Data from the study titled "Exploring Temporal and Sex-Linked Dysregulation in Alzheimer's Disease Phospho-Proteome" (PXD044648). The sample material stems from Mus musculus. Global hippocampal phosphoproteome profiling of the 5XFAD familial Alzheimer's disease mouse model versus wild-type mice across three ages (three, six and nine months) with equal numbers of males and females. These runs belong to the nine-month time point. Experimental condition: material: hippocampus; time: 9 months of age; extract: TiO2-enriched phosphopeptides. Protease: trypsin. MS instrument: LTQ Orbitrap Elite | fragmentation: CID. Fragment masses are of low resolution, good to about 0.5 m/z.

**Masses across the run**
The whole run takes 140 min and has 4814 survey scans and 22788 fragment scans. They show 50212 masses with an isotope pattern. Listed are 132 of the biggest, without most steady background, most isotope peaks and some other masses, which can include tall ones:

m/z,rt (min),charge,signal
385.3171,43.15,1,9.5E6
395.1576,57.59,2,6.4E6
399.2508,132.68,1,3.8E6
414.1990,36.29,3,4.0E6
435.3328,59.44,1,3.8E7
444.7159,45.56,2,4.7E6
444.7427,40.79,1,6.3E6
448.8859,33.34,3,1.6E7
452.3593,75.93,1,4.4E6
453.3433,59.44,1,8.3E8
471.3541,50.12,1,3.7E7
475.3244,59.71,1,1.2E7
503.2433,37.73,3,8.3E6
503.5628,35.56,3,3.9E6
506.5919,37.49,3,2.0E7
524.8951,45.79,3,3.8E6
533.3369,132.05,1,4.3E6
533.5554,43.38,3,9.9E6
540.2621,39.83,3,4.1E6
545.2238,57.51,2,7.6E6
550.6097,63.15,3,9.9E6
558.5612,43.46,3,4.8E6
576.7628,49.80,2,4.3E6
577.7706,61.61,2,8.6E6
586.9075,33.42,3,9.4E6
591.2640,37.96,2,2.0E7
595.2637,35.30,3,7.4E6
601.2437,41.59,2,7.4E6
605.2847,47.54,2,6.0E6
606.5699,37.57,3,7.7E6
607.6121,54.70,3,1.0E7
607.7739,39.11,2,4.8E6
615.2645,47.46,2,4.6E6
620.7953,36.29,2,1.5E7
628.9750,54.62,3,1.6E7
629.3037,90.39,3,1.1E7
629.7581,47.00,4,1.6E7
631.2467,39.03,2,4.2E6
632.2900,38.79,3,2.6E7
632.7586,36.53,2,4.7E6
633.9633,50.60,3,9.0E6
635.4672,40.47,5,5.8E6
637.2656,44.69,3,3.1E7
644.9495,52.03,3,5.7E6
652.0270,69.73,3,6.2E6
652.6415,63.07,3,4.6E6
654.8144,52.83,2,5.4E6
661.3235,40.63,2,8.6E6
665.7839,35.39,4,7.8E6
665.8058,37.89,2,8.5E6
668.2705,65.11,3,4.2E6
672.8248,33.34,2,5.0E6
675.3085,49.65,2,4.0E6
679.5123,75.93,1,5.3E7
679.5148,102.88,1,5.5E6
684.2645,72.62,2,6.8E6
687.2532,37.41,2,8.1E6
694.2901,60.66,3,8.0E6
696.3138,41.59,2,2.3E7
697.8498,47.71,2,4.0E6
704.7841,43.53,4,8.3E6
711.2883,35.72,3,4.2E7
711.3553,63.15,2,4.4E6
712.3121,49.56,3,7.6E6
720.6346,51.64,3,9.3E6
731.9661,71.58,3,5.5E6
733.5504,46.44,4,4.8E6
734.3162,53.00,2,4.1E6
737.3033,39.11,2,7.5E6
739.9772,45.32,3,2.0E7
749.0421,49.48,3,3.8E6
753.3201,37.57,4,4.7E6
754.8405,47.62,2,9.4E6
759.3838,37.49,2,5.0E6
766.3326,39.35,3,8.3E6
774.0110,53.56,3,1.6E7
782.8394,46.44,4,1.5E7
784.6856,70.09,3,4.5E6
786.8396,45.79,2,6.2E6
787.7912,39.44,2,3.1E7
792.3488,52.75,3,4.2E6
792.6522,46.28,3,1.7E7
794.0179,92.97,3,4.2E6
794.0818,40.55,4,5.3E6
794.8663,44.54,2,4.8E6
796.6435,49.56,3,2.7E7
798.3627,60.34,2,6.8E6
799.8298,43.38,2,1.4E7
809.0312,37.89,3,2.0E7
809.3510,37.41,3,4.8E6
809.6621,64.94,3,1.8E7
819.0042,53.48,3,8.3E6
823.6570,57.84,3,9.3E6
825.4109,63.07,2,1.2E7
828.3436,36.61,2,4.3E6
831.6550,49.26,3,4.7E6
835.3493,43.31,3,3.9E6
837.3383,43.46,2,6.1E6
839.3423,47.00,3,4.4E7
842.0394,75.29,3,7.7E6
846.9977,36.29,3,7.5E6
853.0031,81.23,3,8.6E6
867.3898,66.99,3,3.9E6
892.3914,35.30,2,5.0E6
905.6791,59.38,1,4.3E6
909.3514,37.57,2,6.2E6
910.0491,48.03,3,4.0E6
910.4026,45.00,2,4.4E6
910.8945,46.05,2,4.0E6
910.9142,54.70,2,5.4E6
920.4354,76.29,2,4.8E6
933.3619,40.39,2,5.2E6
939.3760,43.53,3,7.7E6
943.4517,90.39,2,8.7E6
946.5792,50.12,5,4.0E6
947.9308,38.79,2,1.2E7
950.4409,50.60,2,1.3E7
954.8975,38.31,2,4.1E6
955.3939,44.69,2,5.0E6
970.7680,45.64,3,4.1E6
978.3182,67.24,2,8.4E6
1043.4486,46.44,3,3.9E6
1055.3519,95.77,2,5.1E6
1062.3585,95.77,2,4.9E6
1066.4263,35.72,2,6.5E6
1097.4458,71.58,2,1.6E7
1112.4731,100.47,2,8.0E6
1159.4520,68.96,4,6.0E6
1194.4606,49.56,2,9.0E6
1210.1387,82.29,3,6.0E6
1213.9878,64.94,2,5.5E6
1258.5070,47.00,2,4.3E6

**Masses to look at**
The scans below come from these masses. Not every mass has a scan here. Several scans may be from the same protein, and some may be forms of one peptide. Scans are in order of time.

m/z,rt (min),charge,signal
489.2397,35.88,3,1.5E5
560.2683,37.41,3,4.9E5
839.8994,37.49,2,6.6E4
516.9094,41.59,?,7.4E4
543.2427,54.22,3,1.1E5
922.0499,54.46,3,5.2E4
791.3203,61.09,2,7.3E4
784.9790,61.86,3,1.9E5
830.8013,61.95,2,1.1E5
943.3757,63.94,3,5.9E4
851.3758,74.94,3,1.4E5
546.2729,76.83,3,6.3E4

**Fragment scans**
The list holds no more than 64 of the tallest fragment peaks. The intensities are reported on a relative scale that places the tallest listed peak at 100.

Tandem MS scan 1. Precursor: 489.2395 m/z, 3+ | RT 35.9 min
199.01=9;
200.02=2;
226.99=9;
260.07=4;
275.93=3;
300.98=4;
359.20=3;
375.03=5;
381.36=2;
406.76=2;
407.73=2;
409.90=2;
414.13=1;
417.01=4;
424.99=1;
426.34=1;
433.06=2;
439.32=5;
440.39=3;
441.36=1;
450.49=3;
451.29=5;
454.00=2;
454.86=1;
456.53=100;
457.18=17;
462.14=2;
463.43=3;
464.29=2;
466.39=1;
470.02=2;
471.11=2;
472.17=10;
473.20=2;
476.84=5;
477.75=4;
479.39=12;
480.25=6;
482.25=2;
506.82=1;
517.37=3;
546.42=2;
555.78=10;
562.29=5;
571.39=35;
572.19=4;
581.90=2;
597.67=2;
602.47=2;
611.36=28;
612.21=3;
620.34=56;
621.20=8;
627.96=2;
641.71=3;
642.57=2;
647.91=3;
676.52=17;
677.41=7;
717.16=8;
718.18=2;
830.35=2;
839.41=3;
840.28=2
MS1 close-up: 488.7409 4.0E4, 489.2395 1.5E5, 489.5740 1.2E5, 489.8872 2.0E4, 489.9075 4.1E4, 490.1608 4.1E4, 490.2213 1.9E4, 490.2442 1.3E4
Fragment annotation: y3 +EER at 433.06 | y5 +RK at 717.16 | y5++ at 359.20 | y7++ +PE at 472.17 | y8++ +S(ph) at 555.78 | y9++ +E at 620.34 | y10++ +I at 676.52 | b2 +II at 226.99 | b6++ at 375.03 | y9-H3PO4++ at 571.39 | y9-H2O++ at 611.36 | a2 at 199.01 | precursor-H3PO4+++ at 456.53 | y5 M+1 at 718.18
Candidate: IIES(ph)PERKEER
Match confidence: high, 99%
Protein: Disks large-associated protein 2 (Dlgap2, Q8BJ42)

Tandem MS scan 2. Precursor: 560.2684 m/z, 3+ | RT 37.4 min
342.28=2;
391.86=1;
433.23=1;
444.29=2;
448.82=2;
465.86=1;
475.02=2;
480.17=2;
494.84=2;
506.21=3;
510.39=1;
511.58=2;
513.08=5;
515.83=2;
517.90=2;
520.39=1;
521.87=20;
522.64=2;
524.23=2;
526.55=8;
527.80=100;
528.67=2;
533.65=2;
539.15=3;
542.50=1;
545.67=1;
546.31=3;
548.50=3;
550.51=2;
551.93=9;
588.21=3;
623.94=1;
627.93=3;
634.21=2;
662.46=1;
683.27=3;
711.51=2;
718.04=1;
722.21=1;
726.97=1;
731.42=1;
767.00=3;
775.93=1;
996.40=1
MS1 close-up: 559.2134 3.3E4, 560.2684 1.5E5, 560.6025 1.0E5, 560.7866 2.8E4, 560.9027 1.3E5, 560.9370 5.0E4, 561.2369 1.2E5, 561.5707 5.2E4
Fragment annotation: y5 at 546.31 | y6 +H at 683.27 | y6++ at 342.28 | y8++ +NV at 448.82 | y11++ +TQE at 627.93 | b13++ at 767.00 | precursor-H3PO4+++ at 527.80
Candidate: RTS(ph)TQENVHLSQAK
Match confidence: medium, 80%
Other candidates: RT(ph)STQENVHLSQAK [very low, 10%]; RTST(ph)QENVHLSQAK [very low, 10%]
The site of the modification is ambiguous.
Protein: Membrane-bound glycerophospholipid O-acyltransferase 2 (Mboat2, Q8R3I2)

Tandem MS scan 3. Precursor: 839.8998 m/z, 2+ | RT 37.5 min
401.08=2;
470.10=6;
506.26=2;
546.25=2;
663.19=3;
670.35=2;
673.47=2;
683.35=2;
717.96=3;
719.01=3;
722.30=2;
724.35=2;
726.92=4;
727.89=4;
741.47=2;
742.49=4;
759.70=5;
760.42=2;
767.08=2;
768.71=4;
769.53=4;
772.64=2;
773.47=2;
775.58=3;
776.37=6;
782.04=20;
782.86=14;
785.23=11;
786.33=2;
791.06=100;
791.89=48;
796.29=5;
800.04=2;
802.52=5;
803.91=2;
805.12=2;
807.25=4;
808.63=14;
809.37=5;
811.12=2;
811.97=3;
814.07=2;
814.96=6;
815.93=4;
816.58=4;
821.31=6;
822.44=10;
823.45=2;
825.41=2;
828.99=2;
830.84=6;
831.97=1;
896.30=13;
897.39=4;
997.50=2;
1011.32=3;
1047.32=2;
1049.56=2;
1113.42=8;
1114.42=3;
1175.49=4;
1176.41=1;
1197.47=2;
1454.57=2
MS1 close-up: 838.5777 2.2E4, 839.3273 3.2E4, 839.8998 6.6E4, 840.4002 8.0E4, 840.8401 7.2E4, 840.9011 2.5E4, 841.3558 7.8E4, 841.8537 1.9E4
Fragment annotation: y7 at 782.04 | y8 +N at 896.30 | precursor-H3PO4++ at 791.06 | precursor-H2O++ at 830.84 | y8 M+1 at 897.39
Candidate: RTS(ph)TQENVHLSQAK
Match confidence: very low, 30%
Other candidates: RTST(ph)QENVHLSQAK [very low, 15%]; RT(ph)STQENVHLSQAK [very low, 10%]; anything else [low, 45%]
The site of the modification is ambiguous.
Protein: Membrane-bound glycerophospholipid O-acyltransferase 2 (Mboat2, Q8R3I2), if the peptide is right

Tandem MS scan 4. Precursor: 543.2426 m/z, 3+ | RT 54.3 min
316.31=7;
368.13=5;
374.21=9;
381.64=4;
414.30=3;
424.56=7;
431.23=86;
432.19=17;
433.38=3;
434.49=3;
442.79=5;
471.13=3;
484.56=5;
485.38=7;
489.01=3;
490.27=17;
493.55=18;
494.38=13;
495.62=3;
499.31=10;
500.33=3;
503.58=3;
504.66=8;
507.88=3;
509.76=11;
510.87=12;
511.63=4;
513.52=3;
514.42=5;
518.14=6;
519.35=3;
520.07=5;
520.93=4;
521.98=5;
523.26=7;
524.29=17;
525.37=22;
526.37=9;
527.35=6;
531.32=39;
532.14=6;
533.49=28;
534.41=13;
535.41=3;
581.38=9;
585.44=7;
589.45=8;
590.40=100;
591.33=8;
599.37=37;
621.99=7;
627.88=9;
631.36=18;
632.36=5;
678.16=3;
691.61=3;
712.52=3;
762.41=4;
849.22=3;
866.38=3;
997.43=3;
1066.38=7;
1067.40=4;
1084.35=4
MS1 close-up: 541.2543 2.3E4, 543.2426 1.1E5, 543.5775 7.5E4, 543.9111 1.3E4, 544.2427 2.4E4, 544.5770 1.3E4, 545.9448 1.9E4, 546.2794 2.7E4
Fragment annotation: y3 +QAR at 374.21 | y4 +G at 431.23 | y6 +SI at 631.36 | y7 +M at 762.41 | b3 +GET(ph) at 368.13 | b6 +PVN at 678.16 | b8 +ST at 866.38 | b9 +M at 997.43 | b9++ at 499.31 | b10 +S at 1084.35 | b11++ +I at 599.37 | b12++ +G at 627.88 | b9-H2O++ at 490.27 | b10-H3PO4++ at 493.55 | b11-H2O++ at 590.40 | precursor-H3PO4+++ at 510.87 | y6 M+1 at 632.36
Candidate: GET(ph)PVNSTMSIGQAR
Match confidence: low, 60%
Other candidates: GETPVNS(ph)TMSIGQAR [very low, 35%]
The site of the modification is ambiguous.
Protein: Guanine nucleotide-binding protein G(I)/G(S)/G(O) subunit gamma-3 (Gng3, P63216)

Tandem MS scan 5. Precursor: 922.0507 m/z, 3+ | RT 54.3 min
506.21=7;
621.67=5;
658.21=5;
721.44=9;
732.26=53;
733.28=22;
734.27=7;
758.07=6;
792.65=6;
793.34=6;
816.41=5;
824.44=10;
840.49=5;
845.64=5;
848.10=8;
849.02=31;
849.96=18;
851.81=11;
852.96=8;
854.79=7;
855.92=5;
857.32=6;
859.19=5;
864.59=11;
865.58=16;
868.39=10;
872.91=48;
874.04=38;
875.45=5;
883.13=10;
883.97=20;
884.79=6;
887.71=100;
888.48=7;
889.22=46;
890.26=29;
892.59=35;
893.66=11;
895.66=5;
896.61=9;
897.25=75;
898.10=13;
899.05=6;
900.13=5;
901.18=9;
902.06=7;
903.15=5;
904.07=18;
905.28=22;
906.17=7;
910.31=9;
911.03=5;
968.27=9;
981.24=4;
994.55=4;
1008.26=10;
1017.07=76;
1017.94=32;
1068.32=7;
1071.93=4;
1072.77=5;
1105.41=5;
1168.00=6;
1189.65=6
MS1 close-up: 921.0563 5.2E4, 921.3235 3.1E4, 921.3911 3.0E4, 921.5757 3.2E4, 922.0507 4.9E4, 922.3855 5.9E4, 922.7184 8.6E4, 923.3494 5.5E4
Fragment annotation: y4 at 506.21 | y6 +PE at 732.26 | y13++ at 721.44 | y16++ +PSA at 849.02 | y17++ +S at 892.59 | y22++ at 1168.00 | b8 at 910.31 | b9 +A at 981.24 | b10 +S at 1068.32 | b20++ at 1017.07 | b20-H3PO4++ at 968.27 | precursor-H3PO4+++ at 889.22 | y6 M+1 at 733.28
Candidate: DGEQS(ph)PSEASPSAQAGPENIPEPM(ox)SR
Match confidence: medium, 75%
Other candidates: DGEQSPS(ph)EASPSAQAGPENIPEPM(ox)SR [very low, 10%]
The site of the modification is ambiguous.
Protein: Trafficking protein particle complex subunit 12 (Trappc12, Q8K2L8)

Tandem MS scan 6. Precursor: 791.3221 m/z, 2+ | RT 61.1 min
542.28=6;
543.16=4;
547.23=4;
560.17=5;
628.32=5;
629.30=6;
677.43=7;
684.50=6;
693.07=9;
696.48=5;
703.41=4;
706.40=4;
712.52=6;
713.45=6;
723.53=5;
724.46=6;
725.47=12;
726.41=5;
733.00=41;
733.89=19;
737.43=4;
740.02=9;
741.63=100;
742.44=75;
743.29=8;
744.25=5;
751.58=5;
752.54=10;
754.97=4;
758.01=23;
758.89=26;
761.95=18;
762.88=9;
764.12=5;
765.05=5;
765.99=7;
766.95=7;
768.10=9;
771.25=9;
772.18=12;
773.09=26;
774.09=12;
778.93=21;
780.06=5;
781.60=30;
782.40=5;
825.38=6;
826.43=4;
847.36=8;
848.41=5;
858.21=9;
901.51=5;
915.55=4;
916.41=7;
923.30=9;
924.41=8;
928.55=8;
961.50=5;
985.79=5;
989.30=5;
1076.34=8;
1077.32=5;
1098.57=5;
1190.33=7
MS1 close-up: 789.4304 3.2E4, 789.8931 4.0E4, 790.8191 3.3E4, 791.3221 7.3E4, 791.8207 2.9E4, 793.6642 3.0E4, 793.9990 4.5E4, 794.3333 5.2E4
Fragment annotation: y7 at 858.21 | y8 +M at 989.30 | y9 +S at 1076.34 | y10 +N at 1190.33 | precursor-H3PO4++ at 741.63 | y9 M+1 at 1077.32
Candidate: GGLYNSMDS(ph)LDSNK via the M+1 peak
Match confidence: low, 50%
Other candidates: GGLYNSMDSLDS(ph)NK via the M+1 peak [low, 45%]
The site of the modification is ambiguous.
Protein: Disks large-associated protein 2 (Dlgap2, Q8BJ42)

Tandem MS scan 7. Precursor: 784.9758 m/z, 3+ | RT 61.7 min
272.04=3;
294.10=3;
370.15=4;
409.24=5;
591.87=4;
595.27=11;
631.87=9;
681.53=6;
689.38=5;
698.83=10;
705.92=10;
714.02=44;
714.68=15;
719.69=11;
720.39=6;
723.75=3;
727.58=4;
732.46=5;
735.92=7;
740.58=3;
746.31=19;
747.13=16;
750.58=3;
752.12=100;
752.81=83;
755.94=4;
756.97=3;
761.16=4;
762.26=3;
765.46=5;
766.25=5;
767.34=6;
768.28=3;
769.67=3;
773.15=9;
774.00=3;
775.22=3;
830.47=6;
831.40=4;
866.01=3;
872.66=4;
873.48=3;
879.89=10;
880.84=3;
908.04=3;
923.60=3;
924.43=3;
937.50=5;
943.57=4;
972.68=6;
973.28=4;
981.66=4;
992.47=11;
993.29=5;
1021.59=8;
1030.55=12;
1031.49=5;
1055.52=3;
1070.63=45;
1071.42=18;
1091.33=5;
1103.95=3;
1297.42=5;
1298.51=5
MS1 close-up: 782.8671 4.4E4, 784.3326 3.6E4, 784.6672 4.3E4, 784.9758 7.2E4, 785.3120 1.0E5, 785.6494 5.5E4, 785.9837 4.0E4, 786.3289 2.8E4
Fragment annotation: y2 +FK at 294.10 | y3 +D at 409.24 | y9 at 1091.33 | y16++ at 992.47 | b3 +RNV at 370.15 | b10++ at 631.87 | b11++ +D at 689.38 | b12++ +S(ph) at 773.15 | b15++ +DVD at 937.50 | b17++ +AD at 1030.55 | b18++ +F at 1103.95 | y13-H3PO4++ at 766.25 | b12-H3PO4++ at 723.75 | b17-H3PO4++ at 981.66 | y5 or b5 at 595.27 | y14++ or b14++ at 879.89 | precursor-H3PO4+++ at 752.12
Candidate: RNVPQEES(ph)LEDS(ph)DVDADFK
Match confidence: fairly high, 90%
Protein: Importin subunit alpha-4 (Kpna3, O35344)

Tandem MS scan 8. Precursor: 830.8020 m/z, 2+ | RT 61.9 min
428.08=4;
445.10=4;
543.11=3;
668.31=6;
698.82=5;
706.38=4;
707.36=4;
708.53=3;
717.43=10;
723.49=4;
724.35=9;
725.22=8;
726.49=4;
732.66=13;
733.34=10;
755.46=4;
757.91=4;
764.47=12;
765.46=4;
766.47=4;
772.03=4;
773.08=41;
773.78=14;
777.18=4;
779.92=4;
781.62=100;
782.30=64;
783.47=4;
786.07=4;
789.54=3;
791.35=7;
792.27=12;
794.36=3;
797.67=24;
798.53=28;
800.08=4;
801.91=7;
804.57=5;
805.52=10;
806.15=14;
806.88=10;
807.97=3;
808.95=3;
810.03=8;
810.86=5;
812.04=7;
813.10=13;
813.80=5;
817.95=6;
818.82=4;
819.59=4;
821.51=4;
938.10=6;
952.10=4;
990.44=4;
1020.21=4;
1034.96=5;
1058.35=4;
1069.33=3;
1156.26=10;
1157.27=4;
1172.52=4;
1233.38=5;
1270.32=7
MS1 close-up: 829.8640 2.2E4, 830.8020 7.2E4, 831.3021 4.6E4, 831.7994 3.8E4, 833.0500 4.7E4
Fragment annotation: y3 +S(ph)NK at 428.08 | y4 +D at 543.11 | y7 +DS(ph)L at 938.10 | y8 +M at 1069.33 | y9 +S at 1156.26 | y10 +N at 1270.32 | y11++ +Y at 717.43 | y12++ +L at 773.78 | b11 at 1233.38 | y4-H3PO4 at 445.10 | y6-NH3 at 806.15 | y9-H3PO4 at 1058.35 | y10-H3PO4 at 1172.52 | precursor-H3PO4++ at 781.62 | y9 M+1 at 1157.27
Candidate: GGLYNSMDS(ph)LDS(ph)NK
Match confidence: high, 99%
Protein: Disks large-associated protein 2 (Dlgap2, Q8BJ42)

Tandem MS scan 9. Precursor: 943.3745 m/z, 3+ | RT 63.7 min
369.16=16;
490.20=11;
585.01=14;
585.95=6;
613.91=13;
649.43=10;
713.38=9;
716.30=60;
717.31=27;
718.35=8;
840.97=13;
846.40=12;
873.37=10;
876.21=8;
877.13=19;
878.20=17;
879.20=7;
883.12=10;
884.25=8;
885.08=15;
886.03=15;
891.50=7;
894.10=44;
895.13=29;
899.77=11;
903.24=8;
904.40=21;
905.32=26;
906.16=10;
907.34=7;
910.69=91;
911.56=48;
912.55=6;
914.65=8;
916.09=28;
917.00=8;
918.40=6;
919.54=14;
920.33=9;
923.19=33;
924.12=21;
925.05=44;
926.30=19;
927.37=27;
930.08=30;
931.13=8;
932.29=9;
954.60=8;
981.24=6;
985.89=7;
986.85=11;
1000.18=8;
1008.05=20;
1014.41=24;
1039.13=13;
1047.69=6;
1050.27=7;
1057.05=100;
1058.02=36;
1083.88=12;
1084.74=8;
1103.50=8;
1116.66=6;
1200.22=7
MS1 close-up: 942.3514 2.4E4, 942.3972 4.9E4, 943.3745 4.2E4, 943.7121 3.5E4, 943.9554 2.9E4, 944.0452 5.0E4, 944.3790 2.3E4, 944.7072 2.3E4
Fragment annotation: y4 at 490.20 | y6 +PE at 716.30 | y11++ at 613.91 | y12++ +A at 649.43 | y13++ +Q at 713.38 | y16++ +PSA at 840.97 | y21++ at 1116.66 | y22++ +S(ph) at 1200.22 | b9 at 981.24 | b20++ at 1057.05 | b10-H3PO4 at 1050.27 | b20-H3PO4++ at 1008.05 | precursor-H3PO4+++ at 910.69
Candidate: DGEQS(ph)PSEAS(ph)PSAQAGPENIPEPMSR
Match confidence: medium, 80%
Other candidates: anything else [very low, 20%]
Protein: Trafficking protein particle complex subunit 12 (Trappc12, Q8K2L8), if the peptide is right

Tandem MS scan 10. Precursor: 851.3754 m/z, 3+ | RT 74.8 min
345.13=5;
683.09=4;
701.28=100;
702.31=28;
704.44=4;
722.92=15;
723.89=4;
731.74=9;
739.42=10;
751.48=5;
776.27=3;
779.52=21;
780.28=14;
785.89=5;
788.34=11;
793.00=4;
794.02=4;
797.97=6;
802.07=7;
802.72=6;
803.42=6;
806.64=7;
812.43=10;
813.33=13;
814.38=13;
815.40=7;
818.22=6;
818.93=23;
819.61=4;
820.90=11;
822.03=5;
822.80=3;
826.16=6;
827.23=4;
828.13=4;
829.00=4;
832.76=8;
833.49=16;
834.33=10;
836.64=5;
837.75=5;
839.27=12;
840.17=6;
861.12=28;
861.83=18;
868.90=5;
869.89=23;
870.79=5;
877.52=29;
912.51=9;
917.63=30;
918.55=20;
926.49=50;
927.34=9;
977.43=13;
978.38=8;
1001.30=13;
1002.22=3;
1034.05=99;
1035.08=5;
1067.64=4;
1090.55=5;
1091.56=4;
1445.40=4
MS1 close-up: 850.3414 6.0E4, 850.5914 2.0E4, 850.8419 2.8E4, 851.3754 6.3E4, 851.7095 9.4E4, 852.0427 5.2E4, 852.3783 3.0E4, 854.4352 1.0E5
Fragment annotation: y6 at 701.28 | y8 +YI at 977.43 | y9 +I at 1090.55 | b12++ at 731.74 | b13++ +I at 788.34 | b14++ +Y at 869.89 | b15++ +I at 926.49 | y15-H2O++ at 912.51 | b12-NH3 at 1445.40 | b12-H2O++ at 722.92 | b13-H3PO4++ at 739.42 | b13-H2O++ at 779.52 | b14-H3PO4++ at 820.90 | b15-H3PO4++ at 877.52 | b15-H2O++ at 917.63 | a7 at 839.27 | precursor-H3PO4+++ at 818.93 | y6 M+1 at 702.31 | y8 M+1 at 978.38
Candidate: QNS(ph)ATERADS(ph)IEIYIPEAQTR
Match confidence: low, 60%
Other candidates: QNS(ph)AT(ph)ERADSIEIYIPEAQTR [very low, 20%]; QNSAT(ph)ERADS(ph)IEIYIPEAQTR [very low, 10%]
The site of the modification is ambiguous.
Protein: Disks large-associated protein 2 (Dlgap2, Q8BJ42)

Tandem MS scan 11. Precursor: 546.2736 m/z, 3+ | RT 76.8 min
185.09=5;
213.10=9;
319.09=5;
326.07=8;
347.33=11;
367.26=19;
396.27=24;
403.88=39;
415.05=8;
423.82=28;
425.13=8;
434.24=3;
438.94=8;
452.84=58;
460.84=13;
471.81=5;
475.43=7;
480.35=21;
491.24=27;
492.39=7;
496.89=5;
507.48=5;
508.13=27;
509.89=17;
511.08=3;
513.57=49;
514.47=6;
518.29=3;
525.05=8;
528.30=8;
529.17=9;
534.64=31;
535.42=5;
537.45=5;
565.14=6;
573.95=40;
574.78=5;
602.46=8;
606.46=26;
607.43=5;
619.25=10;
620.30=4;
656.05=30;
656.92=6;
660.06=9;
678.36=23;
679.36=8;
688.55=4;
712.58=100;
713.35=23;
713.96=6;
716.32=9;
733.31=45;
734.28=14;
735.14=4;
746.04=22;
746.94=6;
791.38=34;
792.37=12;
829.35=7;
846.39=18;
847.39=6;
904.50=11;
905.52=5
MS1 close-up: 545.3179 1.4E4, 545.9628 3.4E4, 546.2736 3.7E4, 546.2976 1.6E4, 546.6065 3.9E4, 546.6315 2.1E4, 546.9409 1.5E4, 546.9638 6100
Fragment annotation: y3 +GDK at 319.09 | y4 +N(deam) at 434.24 | y5 +G at 491.24 | y6 +Q at 619.25 | y7 +N at 733.31 | y7++ at 367.26 | y8 +L at 846.39 | y8++ at 423.82 | y9++ +L at 480.35 | y12++ +S(ph)AL at 656.05 | y13++ +I at 712.58 | b6 at 678.36 | b7 +L at 791.38 | b8 +L at 904.50 | b8++ at 452.84 | b9++ +N at 509.89 | b10++ +Q at 573.95 | b11++ +G at 602.46 | b12++ +N(deam) at 660.06 | b13++ +G at 688.55 | b14++ +D at 746.04 | y7-NH3 at 716.32 | y8-NH3 at 829.35 | b7-H3PO4++ at 347.33 | b8-H3PO4++ at 403.88 | b9-H3PO4++ at 460.84 | b10-H3PO4++ at 525.05 | b4-H3PO4 or b7++ at 396.27 | precursor-H3PO4+++ at 513.57 | y5 M+1 at 492.39 | y6 M+1 at 620.30 | y7 M+1 at 734.28 | b7 M+1 at 792.37 | y8 M+1 at 847.39 | b8 M+1 at 905.52
Candidate: RGIS(ph)ALLLNQGN(deam)GDK
Match confidence: fairly high, 90%
Protein: Sodium/calcium exchanger 2 (Slc8a2, Q8K596)

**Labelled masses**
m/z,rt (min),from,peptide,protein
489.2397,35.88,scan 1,IIES(ph)PERKEER,Dlgap2
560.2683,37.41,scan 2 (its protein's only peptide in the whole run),RTS(ph)TQENVHLSQAK (site uncertain),Mboat2 (rests on one peptide)
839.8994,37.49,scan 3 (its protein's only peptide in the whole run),RTS(ph)TQENVHLSQAK (only a guess),"Mboat2, if the peptide is right (rests on one peptide)"
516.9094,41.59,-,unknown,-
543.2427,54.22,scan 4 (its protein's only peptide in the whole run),GET(ph)PVNSTMSIGQAR (site uncertain),Gng3 (rests on one peptide)
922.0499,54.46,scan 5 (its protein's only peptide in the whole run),DGEQS(ph)PSEASPSAQAGPENIPEPM(ox)SR (site uncertain),Trappc12 (rests on one peptide)
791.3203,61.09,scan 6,GGLYNSMDS(ph)LDSNK via the M+1 peak (site uncertain),Dlgap2
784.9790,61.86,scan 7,RNVPQEES(ph)LEDS(ph)DVDADFK,Kpna3
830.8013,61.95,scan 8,GGLYNSMDS(ph)LDS(ph)NK,Dlgap2
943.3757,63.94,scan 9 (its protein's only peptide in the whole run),DGEQS(ph)PSEAS(ph)PSAQAGPENIPEPMSR (uncertain),"Trappc12, if the peptide is right (rests on one peptide)"
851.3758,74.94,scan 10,QNS(ph)ATERADS(ph)IEIYIPEAQTR (site uncertain),Dlgap2
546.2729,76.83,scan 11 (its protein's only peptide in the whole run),RGIS(ph)ALLLNQGN(deam)GDK,Slc8a2 (rests on one peptide)

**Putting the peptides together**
- Scans 1, 6, 8 and 10: 3 peptides of Disks large-associated protein 2 (Dlgap2, Q8BJ42). These scans cover residues 662-675, 980-990 and 1038-1058 of its 1059 residues.